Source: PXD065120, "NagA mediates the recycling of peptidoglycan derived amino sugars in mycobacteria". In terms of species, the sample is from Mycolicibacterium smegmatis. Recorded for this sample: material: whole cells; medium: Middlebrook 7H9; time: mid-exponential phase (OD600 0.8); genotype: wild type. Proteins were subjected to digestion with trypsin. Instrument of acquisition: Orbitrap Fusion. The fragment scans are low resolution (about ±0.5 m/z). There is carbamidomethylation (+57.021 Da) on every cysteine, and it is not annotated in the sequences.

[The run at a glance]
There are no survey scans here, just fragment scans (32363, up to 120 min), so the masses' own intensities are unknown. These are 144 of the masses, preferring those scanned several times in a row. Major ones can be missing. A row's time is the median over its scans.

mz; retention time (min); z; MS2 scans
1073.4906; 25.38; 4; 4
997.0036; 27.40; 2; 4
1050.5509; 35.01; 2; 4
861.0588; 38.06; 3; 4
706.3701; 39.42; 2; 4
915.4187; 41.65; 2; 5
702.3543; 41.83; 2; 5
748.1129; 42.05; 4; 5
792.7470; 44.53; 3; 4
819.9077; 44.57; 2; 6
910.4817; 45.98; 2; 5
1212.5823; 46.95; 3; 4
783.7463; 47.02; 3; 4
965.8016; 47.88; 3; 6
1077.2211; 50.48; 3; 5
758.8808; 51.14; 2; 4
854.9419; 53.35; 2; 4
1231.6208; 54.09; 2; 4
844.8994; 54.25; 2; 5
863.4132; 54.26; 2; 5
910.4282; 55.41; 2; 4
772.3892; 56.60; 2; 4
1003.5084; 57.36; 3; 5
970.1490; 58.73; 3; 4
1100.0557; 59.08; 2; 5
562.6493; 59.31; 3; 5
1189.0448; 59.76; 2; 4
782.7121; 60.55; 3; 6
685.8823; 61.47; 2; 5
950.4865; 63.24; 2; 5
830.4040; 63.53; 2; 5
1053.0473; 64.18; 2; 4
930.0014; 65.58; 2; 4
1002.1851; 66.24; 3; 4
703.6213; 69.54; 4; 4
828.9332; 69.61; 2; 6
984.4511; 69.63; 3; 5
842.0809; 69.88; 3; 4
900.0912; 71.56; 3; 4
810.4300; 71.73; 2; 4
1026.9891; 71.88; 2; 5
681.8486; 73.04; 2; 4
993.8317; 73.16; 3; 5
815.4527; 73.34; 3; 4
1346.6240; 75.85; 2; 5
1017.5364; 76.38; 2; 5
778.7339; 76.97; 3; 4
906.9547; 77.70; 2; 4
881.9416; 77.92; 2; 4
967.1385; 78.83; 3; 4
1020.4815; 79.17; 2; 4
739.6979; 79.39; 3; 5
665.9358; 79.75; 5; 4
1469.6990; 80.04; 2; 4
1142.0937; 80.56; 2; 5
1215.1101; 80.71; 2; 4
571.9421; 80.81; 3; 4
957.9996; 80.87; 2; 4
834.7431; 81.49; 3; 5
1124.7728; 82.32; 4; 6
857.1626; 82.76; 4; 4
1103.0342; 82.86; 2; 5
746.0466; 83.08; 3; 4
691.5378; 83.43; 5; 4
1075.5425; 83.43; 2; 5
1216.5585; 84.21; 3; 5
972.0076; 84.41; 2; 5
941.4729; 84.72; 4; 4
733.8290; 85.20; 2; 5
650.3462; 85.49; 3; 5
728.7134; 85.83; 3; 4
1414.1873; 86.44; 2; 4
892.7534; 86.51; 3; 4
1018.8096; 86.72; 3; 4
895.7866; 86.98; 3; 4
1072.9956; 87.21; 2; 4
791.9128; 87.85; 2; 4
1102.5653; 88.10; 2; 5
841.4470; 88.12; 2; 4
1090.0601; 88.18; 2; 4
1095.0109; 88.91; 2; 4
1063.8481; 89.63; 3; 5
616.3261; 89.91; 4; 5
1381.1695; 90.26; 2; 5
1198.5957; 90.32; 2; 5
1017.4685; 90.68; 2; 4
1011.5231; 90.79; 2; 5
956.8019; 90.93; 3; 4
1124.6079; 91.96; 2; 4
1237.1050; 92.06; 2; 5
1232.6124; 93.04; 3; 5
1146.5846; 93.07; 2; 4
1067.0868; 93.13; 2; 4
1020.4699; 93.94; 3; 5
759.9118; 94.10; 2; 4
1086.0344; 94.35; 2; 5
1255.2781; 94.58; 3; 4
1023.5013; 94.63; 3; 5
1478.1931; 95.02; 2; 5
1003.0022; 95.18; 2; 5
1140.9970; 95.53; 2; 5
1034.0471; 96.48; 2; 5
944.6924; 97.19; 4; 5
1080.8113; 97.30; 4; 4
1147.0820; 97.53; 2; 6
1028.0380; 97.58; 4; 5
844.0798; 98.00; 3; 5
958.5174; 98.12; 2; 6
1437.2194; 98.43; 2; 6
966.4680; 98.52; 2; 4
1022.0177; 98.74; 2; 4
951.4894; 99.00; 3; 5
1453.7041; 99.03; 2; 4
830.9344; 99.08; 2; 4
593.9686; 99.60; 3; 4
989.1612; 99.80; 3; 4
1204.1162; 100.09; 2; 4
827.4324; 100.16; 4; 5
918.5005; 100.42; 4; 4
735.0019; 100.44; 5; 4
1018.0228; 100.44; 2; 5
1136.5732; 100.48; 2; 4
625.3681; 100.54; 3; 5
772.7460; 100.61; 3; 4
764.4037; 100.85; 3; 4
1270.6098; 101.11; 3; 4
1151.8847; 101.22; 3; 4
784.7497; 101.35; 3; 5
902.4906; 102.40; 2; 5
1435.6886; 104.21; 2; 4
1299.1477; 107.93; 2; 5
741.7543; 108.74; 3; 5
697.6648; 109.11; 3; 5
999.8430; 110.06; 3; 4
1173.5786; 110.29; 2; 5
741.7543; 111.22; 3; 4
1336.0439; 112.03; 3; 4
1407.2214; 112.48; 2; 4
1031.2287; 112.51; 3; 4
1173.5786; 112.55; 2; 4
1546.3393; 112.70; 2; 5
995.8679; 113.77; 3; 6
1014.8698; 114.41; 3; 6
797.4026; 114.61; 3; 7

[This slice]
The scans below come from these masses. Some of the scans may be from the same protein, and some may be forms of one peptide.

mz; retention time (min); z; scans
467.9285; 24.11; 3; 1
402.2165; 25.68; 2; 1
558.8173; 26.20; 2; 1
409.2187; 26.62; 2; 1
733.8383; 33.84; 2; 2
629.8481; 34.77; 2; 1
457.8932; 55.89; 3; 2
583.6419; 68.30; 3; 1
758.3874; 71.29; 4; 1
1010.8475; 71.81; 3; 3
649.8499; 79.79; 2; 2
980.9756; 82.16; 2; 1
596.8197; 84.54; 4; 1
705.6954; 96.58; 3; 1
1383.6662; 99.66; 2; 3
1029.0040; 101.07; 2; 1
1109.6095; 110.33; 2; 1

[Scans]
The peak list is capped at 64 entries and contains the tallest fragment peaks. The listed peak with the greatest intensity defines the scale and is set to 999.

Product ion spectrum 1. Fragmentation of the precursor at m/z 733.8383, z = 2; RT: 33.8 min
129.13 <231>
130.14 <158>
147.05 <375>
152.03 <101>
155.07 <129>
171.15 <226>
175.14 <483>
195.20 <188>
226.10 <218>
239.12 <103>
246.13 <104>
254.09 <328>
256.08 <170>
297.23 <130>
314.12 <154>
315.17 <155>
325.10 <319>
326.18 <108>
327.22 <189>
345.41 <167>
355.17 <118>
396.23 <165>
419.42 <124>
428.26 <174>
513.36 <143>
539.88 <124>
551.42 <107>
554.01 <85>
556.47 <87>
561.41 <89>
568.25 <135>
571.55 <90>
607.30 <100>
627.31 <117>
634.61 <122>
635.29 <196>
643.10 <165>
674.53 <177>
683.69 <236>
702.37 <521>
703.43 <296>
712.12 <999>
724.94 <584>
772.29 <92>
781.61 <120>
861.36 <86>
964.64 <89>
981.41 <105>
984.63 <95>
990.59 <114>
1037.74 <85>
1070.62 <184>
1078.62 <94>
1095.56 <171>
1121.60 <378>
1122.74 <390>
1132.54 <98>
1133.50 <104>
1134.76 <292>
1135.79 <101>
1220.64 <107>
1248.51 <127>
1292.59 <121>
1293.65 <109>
What each peak is:
| m/z | ion |
|---|---|
| 175.14 | y1 |
| 419.42 | y6^2+ |
| 981.41 | y8 |
| 256.08 | b3 |
| 355.17 | b4 |
| 1292.59 | b12 |
| 428.26 | y3-18 |
| 171.15 | a2 |
| 327.22 | a4 |
| 724.94 | precursor-18^2+ |
| 1293.65 | b12 isotope |
Candidate sequences:
1) TPGVMGSDEFRDR | 99%
Protein: Probable cytosol aminopeptidase (pepA, A0R069)

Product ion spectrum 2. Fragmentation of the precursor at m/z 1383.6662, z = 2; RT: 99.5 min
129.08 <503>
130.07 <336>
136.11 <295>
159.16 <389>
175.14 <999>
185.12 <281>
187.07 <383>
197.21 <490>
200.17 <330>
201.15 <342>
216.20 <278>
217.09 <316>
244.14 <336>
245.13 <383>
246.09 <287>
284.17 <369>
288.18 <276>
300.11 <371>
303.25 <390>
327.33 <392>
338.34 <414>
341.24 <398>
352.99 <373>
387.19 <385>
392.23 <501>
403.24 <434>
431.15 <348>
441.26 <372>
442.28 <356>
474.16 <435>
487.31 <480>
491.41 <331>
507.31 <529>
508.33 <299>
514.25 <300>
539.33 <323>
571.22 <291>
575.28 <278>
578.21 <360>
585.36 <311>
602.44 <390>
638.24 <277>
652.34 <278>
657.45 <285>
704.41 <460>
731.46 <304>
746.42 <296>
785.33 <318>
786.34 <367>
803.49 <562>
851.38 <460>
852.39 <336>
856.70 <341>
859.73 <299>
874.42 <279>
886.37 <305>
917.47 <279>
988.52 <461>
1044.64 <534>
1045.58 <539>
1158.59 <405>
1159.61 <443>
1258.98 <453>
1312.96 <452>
What each peak is:
| m/z | ion |
|---|---|
| 175.14 | y1 |
| 403.24 | y3 |
| 474.16 | y4 |
| 704.41 | y6 |
| 851.38 | y7 |
| 988.52 | y8 |
| 1158.59 | y10 |
| 197.21 | b2 |
| 491.41 | b4 |
Candidate sequences:
1) VPFFDAGSVISTDGVDGIHFTEANNR isolated at M+1 | 90%
Protein: Lipolytic enzyme, G-D-S-L (MSMEG_6317, A0R5U7)

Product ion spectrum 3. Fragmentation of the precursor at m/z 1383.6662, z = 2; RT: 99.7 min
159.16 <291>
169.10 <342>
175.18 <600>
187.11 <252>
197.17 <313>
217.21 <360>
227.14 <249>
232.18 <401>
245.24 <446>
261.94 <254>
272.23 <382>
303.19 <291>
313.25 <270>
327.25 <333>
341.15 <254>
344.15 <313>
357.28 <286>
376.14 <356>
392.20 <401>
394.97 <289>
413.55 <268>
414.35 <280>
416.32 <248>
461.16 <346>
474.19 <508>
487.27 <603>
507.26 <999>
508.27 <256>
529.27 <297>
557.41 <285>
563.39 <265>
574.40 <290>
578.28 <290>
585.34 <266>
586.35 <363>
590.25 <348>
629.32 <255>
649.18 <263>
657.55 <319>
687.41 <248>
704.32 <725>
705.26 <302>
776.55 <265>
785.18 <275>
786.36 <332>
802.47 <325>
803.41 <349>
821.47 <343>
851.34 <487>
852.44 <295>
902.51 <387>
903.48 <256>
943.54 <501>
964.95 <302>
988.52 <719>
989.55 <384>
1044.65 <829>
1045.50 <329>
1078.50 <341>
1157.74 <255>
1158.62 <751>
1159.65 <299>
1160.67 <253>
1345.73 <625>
What each peak is:
| m/z | ion |
|---|---|
| 175.18 | y1 |
| 303.19 | y3 |
| 416.32 | y4 |
| 487.27 | y5 |
| 586.35 | y6 |
| 687.41 | y7 |
| 943.54 | y10 |
| 1044.65 | y11 |
| 1157.74 | y12 |
| 1345.73 | y14 |
| 232.18 | b2 |
| 590.25 | b5 |
| 1078.50 | b9 |
| 785.18 | b7-17 |
| 1045.50 | y11 isotope |
Candidate sequences:
1) ACEDNPDYLIETSTLTGAQTVALGAR | 99%
Protein: Probable cytosol aminopeptidase (pepA, A0R069)

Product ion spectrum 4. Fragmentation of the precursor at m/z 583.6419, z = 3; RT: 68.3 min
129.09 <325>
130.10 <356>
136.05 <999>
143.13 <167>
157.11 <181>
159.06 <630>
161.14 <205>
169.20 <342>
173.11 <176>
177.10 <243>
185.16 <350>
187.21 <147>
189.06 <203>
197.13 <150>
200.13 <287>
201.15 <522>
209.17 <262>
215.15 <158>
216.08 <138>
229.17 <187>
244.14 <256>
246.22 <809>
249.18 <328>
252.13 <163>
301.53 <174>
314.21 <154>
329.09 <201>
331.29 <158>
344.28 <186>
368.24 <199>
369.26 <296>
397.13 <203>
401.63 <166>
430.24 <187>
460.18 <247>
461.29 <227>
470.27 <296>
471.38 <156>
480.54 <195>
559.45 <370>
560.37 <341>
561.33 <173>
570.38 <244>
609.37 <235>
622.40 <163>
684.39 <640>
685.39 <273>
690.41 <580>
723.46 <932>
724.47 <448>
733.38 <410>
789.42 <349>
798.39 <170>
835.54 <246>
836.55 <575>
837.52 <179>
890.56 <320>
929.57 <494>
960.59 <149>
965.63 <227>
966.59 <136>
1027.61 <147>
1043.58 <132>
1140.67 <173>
What each peak is:
| m/z | ion |
|---|---|
| 246.22 | y2 |
| 690.41 | y6 |
| 789.42 | y7 |
| 890.56 | y8 |
| 1027.61 | y9 |
| 1140.67 | y10 |
| 189.06 | b2 |
| 609.37 | b6 |
| 430.24 | b8^2+ |
| 960.59 | b9 |
| 157.11 | y1-18 |
| 229.17 | y2-17 |
| 344.28 | y3-17 |
| 161.14 | a2 |
Candidate sequences:
1) GMLAHVLHTVSEIDAR | 99%
Protein: Bifunctional protein GlmU (glmU, A0R3C7)

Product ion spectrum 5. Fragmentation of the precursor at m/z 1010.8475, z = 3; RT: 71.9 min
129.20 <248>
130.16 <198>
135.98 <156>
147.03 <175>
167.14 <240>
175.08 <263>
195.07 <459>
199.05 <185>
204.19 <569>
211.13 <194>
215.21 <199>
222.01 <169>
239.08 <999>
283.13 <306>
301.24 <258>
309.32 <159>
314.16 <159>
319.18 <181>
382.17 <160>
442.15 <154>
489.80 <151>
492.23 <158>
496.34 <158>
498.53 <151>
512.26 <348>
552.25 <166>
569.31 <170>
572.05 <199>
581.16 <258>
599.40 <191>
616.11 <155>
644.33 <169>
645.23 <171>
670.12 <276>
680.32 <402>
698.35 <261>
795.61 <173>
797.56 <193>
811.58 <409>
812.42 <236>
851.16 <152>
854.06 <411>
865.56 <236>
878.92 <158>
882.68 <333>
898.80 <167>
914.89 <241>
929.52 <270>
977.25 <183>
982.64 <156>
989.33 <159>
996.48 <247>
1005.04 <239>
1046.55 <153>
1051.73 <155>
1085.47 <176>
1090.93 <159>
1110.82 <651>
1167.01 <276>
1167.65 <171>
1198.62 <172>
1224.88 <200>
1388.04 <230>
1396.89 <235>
What each peak is:
| m/z | ion |
|---|---|
| 147.03 | y1 |
| 204.19 | y2 |
| 319.18 | y3 |
| 929.52 | y10 |
| 1085.47 | y11 |
| 1198.62 | y12 |
| 854.06 | y16^2+ |
| 882.68 | y17^2+ |
| 982.64 | y19^2+ |
| 1046.55 | y21^2+ |
| 1110.82 | y23^2+ |
| 1396.89 | y29^2+ |
| 977.25 | y30^3+ |
| 239.08 | b2 |
| 512.26 | b5 |
| 599.40 | b6 |
| 698.35 | b7 |
| 996.48 | b11 |
| 1051.73 | b21^2+ |
| 129.20 | y1-18 |
| 301.24 | y3-18 |
| 680.32 | b7-18 |
| 211.13 | a2 |
| 811.58 | b8 or y25^3+ |
| 1005.04 | precursor-18^3+ |
| 135.98 | imm Y |
Candidate sequences:
1) THGSESVIGAGATVGPFTYLRPGTNLGADGK | 99%
Protein: Bifunctional protein GlmU (glmU, A0R3C7)

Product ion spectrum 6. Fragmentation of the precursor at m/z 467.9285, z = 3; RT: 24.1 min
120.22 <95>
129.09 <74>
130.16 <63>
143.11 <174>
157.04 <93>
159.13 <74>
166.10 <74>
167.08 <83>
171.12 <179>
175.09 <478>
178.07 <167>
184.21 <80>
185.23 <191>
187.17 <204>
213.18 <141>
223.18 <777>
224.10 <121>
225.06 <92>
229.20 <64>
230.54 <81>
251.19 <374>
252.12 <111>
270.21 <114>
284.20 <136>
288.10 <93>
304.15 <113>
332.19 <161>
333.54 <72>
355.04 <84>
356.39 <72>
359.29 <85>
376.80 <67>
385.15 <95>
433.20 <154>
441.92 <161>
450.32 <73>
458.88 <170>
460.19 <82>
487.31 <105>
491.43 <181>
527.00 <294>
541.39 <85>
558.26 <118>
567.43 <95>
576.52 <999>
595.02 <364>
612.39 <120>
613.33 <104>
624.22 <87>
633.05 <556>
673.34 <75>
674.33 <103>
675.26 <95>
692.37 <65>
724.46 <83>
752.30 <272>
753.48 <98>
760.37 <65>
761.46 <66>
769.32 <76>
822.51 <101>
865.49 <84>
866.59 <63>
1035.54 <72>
What each peak is:
| m/z | ion |
|---|---|
| 175.09 | y1 |
| 304.15 | y2 |
| 460.19 | y3 |
| 288.10 | y4^2+ |
| 769.32 | y6 |
| 385.15 | y6^2+ |
| 441.92 | y7^2+ |
| 491.43 | y8^2+ |
| 527.00 | y9^2+ |
| 576.52 | y10^2+ |
| 633.05 | y11^2+ |
| 251.19 | b2 |
| 157.04 | y1-18 |
| 558.26 | y4-17 |
| 1035.54 | y9-17 |
| 332.19 | b3-18 |
| 223.18 | a2 |
Candidate sequences:
1) HLVAVLGHDRER | 99%
Protein: Bifunctional protein GlmU (glmU, A0R3C7)

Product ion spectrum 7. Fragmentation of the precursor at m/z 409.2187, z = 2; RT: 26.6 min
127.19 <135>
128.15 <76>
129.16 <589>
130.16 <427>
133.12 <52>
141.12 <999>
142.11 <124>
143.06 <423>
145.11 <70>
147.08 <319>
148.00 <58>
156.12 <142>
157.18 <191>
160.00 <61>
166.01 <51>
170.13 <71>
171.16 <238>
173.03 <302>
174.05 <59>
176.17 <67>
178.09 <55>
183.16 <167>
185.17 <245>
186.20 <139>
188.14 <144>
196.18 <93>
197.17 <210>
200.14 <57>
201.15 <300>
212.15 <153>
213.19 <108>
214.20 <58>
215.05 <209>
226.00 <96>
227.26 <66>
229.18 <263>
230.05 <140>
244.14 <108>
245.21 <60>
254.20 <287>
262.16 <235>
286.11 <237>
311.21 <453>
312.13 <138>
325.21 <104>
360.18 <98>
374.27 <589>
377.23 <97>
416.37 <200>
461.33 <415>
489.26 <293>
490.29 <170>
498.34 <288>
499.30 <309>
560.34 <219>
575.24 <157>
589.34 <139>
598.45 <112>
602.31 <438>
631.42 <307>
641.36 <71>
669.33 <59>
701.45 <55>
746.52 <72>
What each peak is:
| m/z | ion |
|---|---|
| 147.08 | y1 |
| 262.16 | y2 |
| 377.23 | y3 |
| 589.34 | y5 |
| 229.18 | b2 |
| 129.16 | y1-18 |
| 244.14 | y2-18 |
| 701.45 | y6-17 |
| 201.15 | a2 |
| 360.18 | y3-17 or y6^2+ |
Candidate sequences:
1) VEVLDDK | 90%
Protein: Probable cytosol aminopeptidase (pepA, A0R069)

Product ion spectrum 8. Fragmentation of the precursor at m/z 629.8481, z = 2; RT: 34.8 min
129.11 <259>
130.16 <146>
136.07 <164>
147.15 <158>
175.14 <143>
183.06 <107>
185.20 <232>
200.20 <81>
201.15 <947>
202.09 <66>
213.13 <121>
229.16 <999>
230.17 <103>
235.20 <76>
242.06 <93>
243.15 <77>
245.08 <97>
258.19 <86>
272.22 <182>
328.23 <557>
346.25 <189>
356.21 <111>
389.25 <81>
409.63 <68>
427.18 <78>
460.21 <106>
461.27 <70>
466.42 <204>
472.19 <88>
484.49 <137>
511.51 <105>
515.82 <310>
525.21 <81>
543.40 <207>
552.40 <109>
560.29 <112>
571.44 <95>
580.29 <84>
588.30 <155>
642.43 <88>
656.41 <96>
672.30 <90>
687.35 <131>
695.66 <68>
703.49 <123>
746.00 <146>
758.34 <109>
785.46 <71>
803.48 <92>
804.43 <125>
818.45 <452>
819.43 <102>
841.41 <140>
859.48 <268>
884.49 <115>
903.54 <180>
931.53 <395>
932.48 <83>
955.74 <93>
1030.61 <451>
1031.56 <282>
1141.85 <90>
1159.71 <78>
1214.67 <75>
Relative to scan 7, this peptide measures about 441.26 Da heavier. Shared peaks include that scan's b2 and y1. Shifted by that mass: scan 7's y2 to 703.49 (y6 here), y3 to 818.45 (y7 here), y5 to 1030.61 (y9 here).
What each peak is:
| m/z | ion |
|---|---|
| 147.15 | y1 |
| 389.25 | y3 |
| 460.21 | y4 |
| 588.30 | y5 |
| 703.49 | y6 |
| 818.45 | y7 |
| 409.63 | y7^2+ |
| 931.53 | y8 |
| 466.42 | y8^2+ |
| 1030.61 | y9 |
| 515.82 | y9^2+ |
| 1159.71 | y10 |
| 580.29 | y10^2+ |
| 229.16 | b2 |
| 328.23 | b3 |
| 129.11 | y1-18 |
| 258.19 | y2-18 |
| 201.15 | a2 |
| 571.44 | y10-18^2+ or y5-17 |
| 819.43 | y7 isotope |
| 932.48 | y8 isotope |
| 1031.56 | y9 isotope |
Candidate sequences:
1) VEVLDDKALEK | 99%
Protein: Probable cytosol aminopeptidase (pepA, A0R069)

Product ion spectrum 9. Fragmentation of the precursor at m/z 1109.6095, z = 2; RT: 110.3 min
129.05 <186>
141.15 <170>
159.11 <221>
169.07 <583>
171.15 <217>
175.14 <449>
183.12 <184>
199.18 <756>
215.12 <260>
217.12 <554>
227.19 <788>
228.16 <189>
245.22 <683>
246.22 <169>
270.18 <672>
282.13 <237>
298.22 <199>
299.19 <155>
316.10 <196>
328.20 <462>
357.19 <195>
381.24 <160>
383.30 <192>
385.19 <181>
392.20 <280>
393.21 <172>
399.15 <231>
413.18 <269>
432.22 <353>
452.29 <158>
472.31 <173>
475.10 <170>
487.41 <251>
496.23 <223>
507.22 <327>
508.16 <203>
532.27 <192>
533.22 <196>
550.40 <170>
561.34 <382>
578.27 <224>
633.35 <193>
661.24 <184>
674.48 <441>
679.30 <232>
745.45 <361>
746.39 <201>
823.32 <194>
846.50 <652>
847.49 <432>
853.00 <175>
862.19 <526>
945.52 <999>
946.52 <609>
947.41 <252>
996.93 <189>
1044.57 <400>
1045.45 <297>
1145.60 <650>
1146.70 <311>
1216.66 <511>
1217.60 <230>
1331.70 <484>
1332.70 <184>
What each peak is:
| m/z | ion |
|---|---|
| 175.14 | y1 |
| 432.22 | y4 |
| 561.34 | y5 |
| 674.48 | y6 |
| 745.45 | y7 |
| 846.50 | y8 |
| 945.52 | y9 |
| 1044.57 | y10 |
| 1145.60 | y11 |
| 1216.66 | y12 |
| 1331.70 | y13 |
| 862.19 | y16^2+ |
| 227.19 | b2 |
| 328.20 | b3 |
| 496.23 | b5 |
| 270.18 | y2-18 |
| 199.18 | a2 |
| 746.39 | y7 isotope |
| 847.49 | y8 isotope |
| 946.52 | y9 isotope |
| 1045.45 | y10 isotope |
| 1146.70 | y11 isotope |
| 1217.60 | y12 isotope |
| 1332.70 | y13 isotope |
Candidate sequences:
1) LLTPAPFFDATVVTAIESGLR | 99%
Protein: Probable cytosol aminopeptidase (pepA, A0R069)

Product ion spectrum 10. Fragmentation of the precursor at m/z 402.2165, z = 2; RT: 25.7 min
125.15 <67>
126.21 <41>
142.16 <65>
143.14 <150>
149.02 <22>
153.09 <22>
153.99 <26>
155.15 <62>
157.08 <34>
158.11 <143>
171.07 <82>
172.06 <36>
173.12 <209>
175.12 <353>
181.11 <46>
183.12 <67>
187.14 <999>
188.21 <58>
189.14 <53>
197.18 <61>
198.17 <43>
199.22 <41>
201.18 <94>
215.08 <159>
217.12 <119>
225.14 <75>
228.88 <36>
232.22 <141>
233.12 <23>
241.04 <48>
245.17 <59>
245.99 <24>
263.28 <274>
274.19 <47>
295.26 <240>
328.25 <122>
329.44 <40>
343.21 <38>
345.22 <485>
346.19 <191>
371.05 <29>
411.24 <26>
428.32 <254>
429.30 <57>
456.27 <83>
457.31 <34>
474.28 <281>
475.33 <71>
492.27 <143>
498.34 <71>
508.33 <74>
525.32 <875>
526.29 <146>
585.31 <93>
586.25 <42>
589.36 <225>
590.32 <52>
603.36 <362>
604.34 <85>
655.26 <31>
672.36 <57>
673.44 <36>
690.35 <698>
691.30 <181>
What each peak is:
| m/z | ion |
|---|---|
| 175.12 | y1 |
| 232.22 | y2 |
| 345.22 | y3 |
| 474.28 | y4 |
| 603.36 | y5 |
| 690.35 | y6 |
| 201.18 | b2 |
| 157.08 | y1-18 |
| 158.11 | y1-17 |
| 215.08 | y2-17 |
| 328.25 | y3-17 |
| 456.27 | y4-18 |
| 585.31 | y5-18 |
| 672.36 | y6-18 |
| 183.12 | b2-18 |
| 173.12 | a2 |
| 475.33 | y4 isotope |
| 604.34 | y5 isotope |
| 691.30 | y6 isotope |
Candidate sequences:
1) LSEELGR | 99%
Protein: Bifunctional protein GlmU (glmU, A0R3C7)

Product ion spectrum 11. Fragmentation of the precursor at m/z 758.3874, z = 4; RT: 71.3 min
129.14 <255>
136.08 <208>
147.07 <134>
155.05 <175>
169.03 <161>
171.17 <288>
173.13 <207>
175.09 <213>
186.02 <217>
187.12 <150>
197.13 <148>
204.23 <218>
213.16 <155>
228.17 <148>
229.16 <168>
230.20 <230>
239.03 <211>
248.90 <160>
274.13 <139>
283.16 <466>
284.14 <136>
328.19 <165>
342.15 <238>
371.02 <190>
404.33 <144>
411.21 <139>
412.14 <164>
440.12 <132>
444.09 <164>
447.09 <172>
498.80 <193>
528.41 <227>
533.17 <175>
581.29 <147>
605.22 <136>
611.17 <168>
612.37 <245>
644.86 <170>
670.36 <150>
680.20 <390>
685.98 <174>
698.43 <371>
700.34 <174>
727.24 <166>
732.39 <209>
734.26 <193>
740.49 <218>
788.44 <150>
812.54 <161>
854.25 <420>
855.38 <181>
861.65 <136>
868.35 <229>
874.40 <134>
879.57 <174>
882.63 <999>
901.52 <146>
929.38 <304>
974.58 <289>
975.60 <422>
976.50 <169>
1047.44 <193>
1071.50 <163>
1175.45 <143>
Same neutral mass as scan 5, in a different charge state. The peaks in common include that scan's b2, y1, y10, y16^2+ and y17^2+.
What each peak is:
| m/z | ion |
|---|---|
| 147.07 | y1 |
| 447.09 | y5 |
| 929.38 | y10 |
| 854.25 | y16^2+ |
| 882.63 | y17^2+ |
| 239.03 | b2 |
| 868.35 | b9 |
| 498.80 | b11^2+ |
| 186.02 | y2-18 |
| 680.20 | b7-18 |
| 698.43 | b7 or y21^3+ |
| 136.08 | imm Y |
Candidate sequences:
1) THGSESVIGAGATVGPFTYLRPGTNLGADGK | 90%
Protein: Bifunctional protein GlmU (glmU, A0R3C7)

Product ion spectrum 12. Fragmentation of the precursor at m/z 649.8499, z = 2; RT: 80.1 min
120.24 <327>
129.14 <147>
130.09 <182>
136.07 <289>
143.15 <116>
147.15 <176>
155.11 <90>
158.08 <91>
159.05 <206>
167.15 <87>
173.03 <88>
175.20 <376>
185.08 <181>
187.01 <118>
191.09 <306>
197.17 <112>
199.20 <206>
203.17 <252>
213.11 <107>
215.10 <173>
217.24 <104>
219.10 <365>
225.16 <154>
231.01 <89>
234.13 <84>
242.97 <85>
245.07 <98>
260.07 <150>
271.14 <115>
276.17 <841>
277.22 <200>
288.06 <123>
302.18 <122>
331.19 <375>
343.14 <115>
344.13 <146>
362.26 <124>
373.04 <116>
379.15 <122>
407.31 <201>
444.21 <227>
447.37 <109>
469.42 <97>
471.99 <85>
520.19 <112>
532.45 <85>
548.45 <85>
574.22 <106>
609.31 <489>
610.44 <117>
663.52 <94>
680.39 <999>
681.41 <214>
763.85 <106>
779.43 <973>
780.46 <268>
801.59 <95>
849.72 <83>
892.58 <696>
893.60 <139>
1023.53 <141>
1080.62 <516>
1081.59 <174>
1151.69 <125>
What each peak is:
| m/z | ion |
|---|---|
| 175.20 | y1 |
| 609.31 | y5 |
| 680.39 | y6 |
| 779.43 | y7 |
| 892.58 | y8 |
| 1023.53 | y9 |
| 1080.62 | y10 |
| 1151.69 | y11 |
| 219.10 | b2 |
| 276.17 | b3 |
| 407.31 | b4 |
| 520.19 | b5 |
| 158.08 | y1-17 |
| 191.09 | a2 |
| 379.15 | a4 |
| 136.07 | imm Y |
| 610.44 | y5 isotope |
| 681.41 | y6 isotope |
| 780.46 | y7 isotope |
| 893.60 | y8 isotope |
| 1081.59 | y10 isotope |
Candidate sequences:
1) FAGMLVAGTYLR | 99%
Protein: Probable cytosol aminopeptidase (pepA, A0R069)

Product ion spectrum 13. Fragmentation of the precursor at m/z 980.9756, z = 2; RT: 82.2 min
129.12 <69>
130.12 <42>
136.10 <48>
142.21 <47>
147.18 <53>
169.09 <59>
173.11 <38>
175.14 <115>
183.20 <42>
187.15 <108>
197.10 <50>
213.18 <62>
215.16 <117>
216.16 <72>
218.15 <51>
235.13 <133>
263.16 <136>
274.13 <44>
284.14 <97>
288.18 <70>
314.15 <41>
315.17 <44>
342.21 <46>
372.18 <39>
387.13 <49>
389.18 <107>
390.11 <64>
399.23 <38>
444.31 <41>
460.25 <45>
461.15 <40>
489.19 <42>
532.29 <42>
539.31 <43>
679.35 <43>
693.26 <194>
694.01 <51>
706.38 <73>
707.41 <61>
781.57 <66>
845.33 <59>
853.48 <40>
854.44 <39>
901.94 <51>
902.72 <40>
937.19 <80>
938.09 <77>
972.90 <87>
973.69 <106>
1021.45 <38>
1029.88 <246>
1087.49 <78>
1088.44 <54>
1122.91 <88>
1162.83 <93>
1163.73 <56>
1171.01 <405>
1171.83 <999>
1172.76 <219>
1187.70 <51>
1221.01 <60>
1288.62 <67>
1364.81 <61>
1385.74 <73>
What each peak is:
| m/z | ion |
|---|---|
| 147.18 | y1 |
| 218.15 | y2 |
| 706.38 | y6 |
| 853.48 | y7 |
| 693.26 | y12^2+ |
| 263.16 | b2 |
| 129.12 | y1-18 |
| 235.13 | a2 |
| 972.90 | precursor-17^2+ |
Candidate sequences:
1) DFVNTPPSHLFPDEFAK | 90%
Protein: Probable cytosol aminopeptidase (pepA, A0R069)

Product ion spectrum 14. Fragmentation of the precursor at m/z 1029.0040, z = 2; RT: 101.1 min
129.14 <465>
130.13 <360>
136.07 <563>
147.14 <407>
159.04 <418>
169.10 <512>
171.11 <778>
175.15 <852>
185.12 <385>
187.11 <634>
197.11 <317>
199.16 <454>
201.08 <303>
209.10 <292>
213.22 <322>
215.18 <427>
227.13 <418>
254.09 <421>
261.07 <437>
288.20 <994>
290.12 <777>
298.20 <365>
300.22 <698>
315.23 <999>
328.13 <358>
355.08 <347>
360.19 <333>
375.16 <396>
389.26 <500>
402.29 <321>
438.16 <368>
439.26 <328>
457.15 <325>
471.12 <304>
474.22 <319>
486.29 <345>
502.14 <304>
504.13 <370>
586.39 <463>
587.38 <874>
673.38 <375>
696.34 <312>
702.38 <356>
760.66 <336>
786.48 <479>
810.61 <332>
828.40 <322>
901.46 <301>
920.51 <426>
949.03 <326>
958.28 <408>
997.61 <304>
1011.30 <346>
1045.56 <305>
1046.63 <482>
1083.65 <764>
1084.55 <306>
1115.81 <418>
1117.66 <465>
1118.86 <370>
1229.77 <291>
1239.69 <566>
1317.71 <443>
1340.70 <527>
What each peak is:
| m/z | ion |
|---|---|
| 175.15 | y1 |
| 288.20 | y2 |
| 474.22 | y4 |
| 587.38 | y5 |
| 702.38 | y6 |
| 920.51 | y8 |
| 1083.65 | y9 |
| 1239.69 | y11 |
| 1340.70 | y12 |
| 215.18 | b2 |
| 375.16 | b3 |
| 504.13 | b4 |
| 197.11 | b2-18 |
| 187.11 | a2 |
| 136.07 | imm Y |
| 1084.55 | y9 isotope |
Candidate sequences:
1) TICEVNTGVYAFDIADLR | 99%
Protein: Bifunctional protein GlmU (glmU, A0R3C7)

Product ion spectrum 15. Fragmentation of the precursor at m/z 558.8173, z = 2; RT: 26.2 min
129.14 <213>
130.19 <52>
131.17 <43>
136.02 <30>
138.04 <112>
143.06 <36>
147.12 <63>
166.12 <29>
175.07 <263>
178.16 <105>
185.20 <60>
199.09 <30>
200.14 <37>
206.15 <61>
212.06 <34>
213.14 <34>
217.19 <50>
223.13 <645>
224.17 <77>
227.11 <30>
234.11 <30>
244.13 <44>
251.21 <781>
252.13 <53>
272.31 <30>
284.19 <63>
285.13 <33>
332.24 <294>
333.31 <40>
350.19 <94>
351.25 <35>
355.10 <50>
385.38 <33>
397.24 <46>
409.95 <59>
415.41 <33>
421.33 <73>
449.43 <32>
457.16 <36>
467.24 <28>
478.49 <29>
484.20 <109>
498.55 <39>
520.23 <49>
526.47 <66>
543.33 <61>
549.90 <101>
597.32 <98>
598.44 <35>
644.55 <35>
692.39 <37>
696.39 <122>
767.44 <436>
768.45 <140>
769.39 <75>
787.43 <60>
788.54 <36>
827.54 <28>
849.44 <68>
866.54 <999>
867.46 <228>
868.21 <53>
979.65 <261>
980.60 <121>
Against scan 6, this peptide measures about 285.14 Da lighter. Recurring here: scan 6's b2 and y1. Shifted by that mass: that scan's y6 to 484.20 (y4 here).
What each peak is:
| m/z | ion |
|---|---|
| 175.07 | y1 |
| 484.20 | y4 |
| 597.32 | y5 |
| 696.39 | y6 |
| 767.44 | y7 |
| 866.54 | y8 |
| 979.65 | y9 |
| 251.21 | b2 |
| 350.19 | b3 |
| 421.33 | b4 |
| 827.54 | b8 |
| 467.24 | y4-17 |
| 849.44 | y8-17 |
| 332.24 | b3-18 |
| 223.13 | a2 |
| 549.90 | precursor-18^2+ |
| 598.44 | y5 isotope |
| 768.45 | y7 isotope |
| 867.46 | y8 isotope |
| 980.60 | y9 isotope |
Candidate sequences:
1) HLVAVLGHDR | 99%
Protein: Bifunctional protein GlmU (glmU, A0R3C7)

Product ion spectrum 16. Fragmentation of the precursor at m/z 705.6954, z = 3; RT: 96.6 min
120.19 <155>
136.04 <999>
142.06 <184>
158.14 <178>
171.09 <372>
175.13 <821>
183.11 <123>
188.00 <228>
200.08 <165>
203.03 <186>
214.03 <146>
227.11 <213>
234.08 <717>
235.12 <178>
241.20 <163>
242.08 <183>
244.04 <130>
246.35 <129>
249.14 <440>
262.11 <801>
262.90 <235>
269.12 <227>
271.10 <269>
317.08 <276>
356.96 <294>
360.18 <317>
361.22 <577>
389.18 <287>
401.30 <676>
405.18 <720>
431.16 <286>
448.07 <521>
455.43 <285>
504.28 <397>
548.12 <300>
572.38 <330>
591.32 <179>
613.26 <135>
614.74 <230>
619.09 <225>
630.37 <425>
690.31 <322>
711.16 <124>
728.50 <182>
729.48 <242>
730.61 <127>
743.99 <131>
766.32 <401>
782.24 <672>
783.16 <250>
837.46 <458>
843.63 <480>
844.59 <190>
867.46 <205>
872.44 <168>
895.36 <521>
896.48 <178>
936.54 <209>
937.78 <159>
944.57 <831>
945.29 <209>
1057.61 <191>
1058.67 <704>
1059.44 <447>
What each peak is:
| m/z | ion |
|---|---|
| 175.13 | y1 |
| 401.30 | y3 |
| 728.50 | y6 |
| 843.63 | y7 |
| 944.57 | y8 |
| 1057.61 | y9 |
| 203.03 | b2 |
| 317.08 | b3 |
| 782.24 | b7 |
| 895.36 | b8 |
| 743.99 | b13^2+ |
| 158.14 | y1-17 |
| 136.04 | imm Y |
| 783.16 | b7 isotope |
| 844.59 | y7 isotope |
| 896.48 | b8 isotope |
Candidate sequences:
1) SDNAQHELYLTDVVEILR | 99%
Protein: Bifunctional protein GlmU (glmU, A0R3C7)

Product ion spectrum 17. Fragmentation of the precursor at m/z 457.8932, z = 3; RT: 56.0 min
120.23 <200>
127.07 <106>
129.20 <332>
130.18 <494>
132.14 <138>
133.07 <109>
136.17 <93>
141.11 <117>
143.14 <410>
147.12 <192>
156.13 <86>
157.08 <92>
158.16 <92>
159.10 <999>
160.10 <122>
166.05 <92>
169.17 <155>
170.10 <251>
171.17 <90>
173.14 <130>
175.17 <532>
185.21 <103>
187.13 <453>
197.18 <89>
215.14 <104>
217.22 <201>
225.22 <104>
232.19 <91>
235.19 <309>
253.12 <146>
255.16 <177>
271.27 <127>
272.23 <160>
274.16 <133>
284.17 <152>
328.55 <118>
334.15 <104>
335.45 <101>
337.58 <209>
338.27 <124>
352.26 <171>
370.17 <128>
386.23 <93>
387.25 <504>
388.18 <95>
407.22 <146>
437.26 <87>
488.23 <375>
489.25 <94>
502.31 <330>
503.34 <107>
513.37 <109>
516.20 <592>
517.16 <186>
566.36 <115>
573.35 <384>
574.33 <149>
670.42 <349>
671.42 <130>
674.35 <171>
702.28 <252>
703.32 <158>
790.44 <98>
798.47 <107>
What each peak is:
| m/z | ion |
|---|---|
| 175.17 | y1 |
| 387.25 | y3 |
| 502.31 | y4 |
| 573.35 | y5 |
| 670.42 | y6 |
| 272.23 | b2 |
| 516.20 | b4 |
| 702.28 | b5 |
| 157.08 | y1-18 |
| 255.16 | b2-17 |
| 488.23 | a4 |
| 370.17 | b3-17 or y3-17 |
| 159.10 | imm W |
| 388.18 | y3 isotope |
| 503.34 | y4 isotope |
| 517.16 | b4 isotope |
| 574.33 | y5 isotope |
| 671.42 | y6 isotope |
Candidate sequences:
1) DRDEWPADVIR | 99%
Protein: Probable cytosol aminopeptidase (pepA, A0R069)

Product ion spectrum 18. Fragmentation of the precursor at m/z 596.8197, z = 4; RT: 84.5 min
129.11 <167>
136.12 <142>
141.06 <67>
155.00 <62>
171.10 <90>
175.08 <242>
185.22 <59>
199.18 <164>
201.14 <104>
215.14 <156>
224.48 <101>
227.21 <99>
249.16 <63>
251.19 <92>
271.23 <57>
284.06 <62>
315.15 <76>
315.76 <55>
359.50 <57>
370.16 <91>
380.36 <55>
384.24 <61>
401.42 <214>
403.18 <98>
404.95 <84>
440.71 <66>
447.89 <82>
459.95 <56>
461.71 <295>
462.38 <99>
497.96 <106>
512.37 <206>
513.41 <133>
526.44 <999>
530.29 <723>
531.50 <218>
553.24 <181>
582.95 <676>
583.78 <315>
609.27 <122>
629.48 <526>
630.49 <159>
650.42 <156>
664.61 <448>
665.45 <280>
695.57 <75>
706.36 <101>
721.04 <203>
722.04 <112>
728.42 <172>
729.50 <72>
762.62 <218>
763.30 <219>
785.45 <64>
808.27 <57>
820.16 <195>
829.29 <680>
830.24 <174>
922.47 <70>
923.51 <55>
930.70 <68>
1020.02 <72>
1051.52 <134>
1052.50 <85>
Relative to scan 16, this peptide measures about 269.19 Da heavier. The peaks in common include that scan's y1 and y6. Moved by the same mass: that scan's b7 to 1051.52 (b9 here).
What each peak is:
| m/z | ion |
|---|---|
| 175.08 | y1 |
| 201.14 | y3^2+ |
| 530.29 | y4 |
| 629.48 | y5 |
| 315.15 | y5^2+ |
| 728.42 | y6 |
| 785.45 | b7 |
| 922.47 | b8 |
| 461.71 | b8^2+ |
| 1051.52 | b9 |
| 526.44 | b9^2+ |
| 582.95 | b10^2+ |
| 664.61 | b11^2+ |
| 721.04 | b12^2+ |
| 829.29 | b14^2+ |
| 553.24 | b14^3+ |
| 271.23 | y2-17 |
| 384.24 | y3-17 |
| 512.37 | y4-18 |
| 136.12 | imm Y |
| 630.49 | y5 isotope |
| 729.50 | y6 isotope |
| 1052.50 | b9 isotope |
Candidate sequences:
1) LRSDNAQHELYLTDVVEILR | 99%
Protein: Bifunctional protein GlmU (glmU, A0R3C7)

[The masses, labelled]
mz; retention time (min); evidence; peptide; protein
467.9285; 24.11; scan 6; HLVAVLGHDRER; glmU
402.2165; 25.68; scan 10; LSEELGR; glmU
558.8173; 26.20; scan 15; HLVAVLGHDR; glmU
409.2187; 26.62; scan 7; VEVLDDK; pepA
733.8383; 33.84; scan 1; TPGVMGSDEFRDR; pepA
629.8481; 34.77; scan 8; VEVLDDKALEK; pepA
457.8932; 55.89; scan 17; DRDEWPADVIR; pepA
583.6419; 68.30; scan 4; GMLAHVLHTVSEIDAR; glmU
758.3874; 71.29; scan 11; THGSESVIGAGATVGPFTYLRPGTNLGADGK; glmU
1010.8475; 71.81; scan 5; THGSESVIGAGATVGPFTYLRPGTNLGADGK; glmU
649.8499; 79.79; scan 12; FAGMLVAGTYLR; pepA
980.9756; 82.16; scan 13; DFVNTPPSHLFPDEFAK; pepA
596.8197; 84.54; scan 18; LRSDNAQHELYLTDVVEILR; glmU
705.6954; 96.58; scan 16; SDNAQHELYLTDVVEILR; glmU
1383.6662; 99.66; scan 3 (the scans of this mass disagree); ACEDNPDYLIETSTLTGAQTVALGAR; pepA
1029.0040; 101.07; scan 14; TICEVNTGVYAFDIADLR; glmU
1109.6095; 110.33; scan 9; LLTPAPFFDATVVTAIESGLR; pepA

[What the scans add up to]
- Scans 1, 3, 7, 8, 9, 12, 13 and 17: 8 peptides of Probable cytosol aminopeptidase (pepA, A0R069). These scans cover residues 52-72, 104-114, 205-221, 234-244, 379-417 and 457-468 of its 519 residues.
- Scans 4, 5, 6, 10, 11, 14, 15, 16 and 18: 8 peptides of Bifunctional protein GlmU (glmU, A0R3C7). These scans cover residues 35-62, 70-76, 176-193, 199-218 and 324-354 of its 482 residues.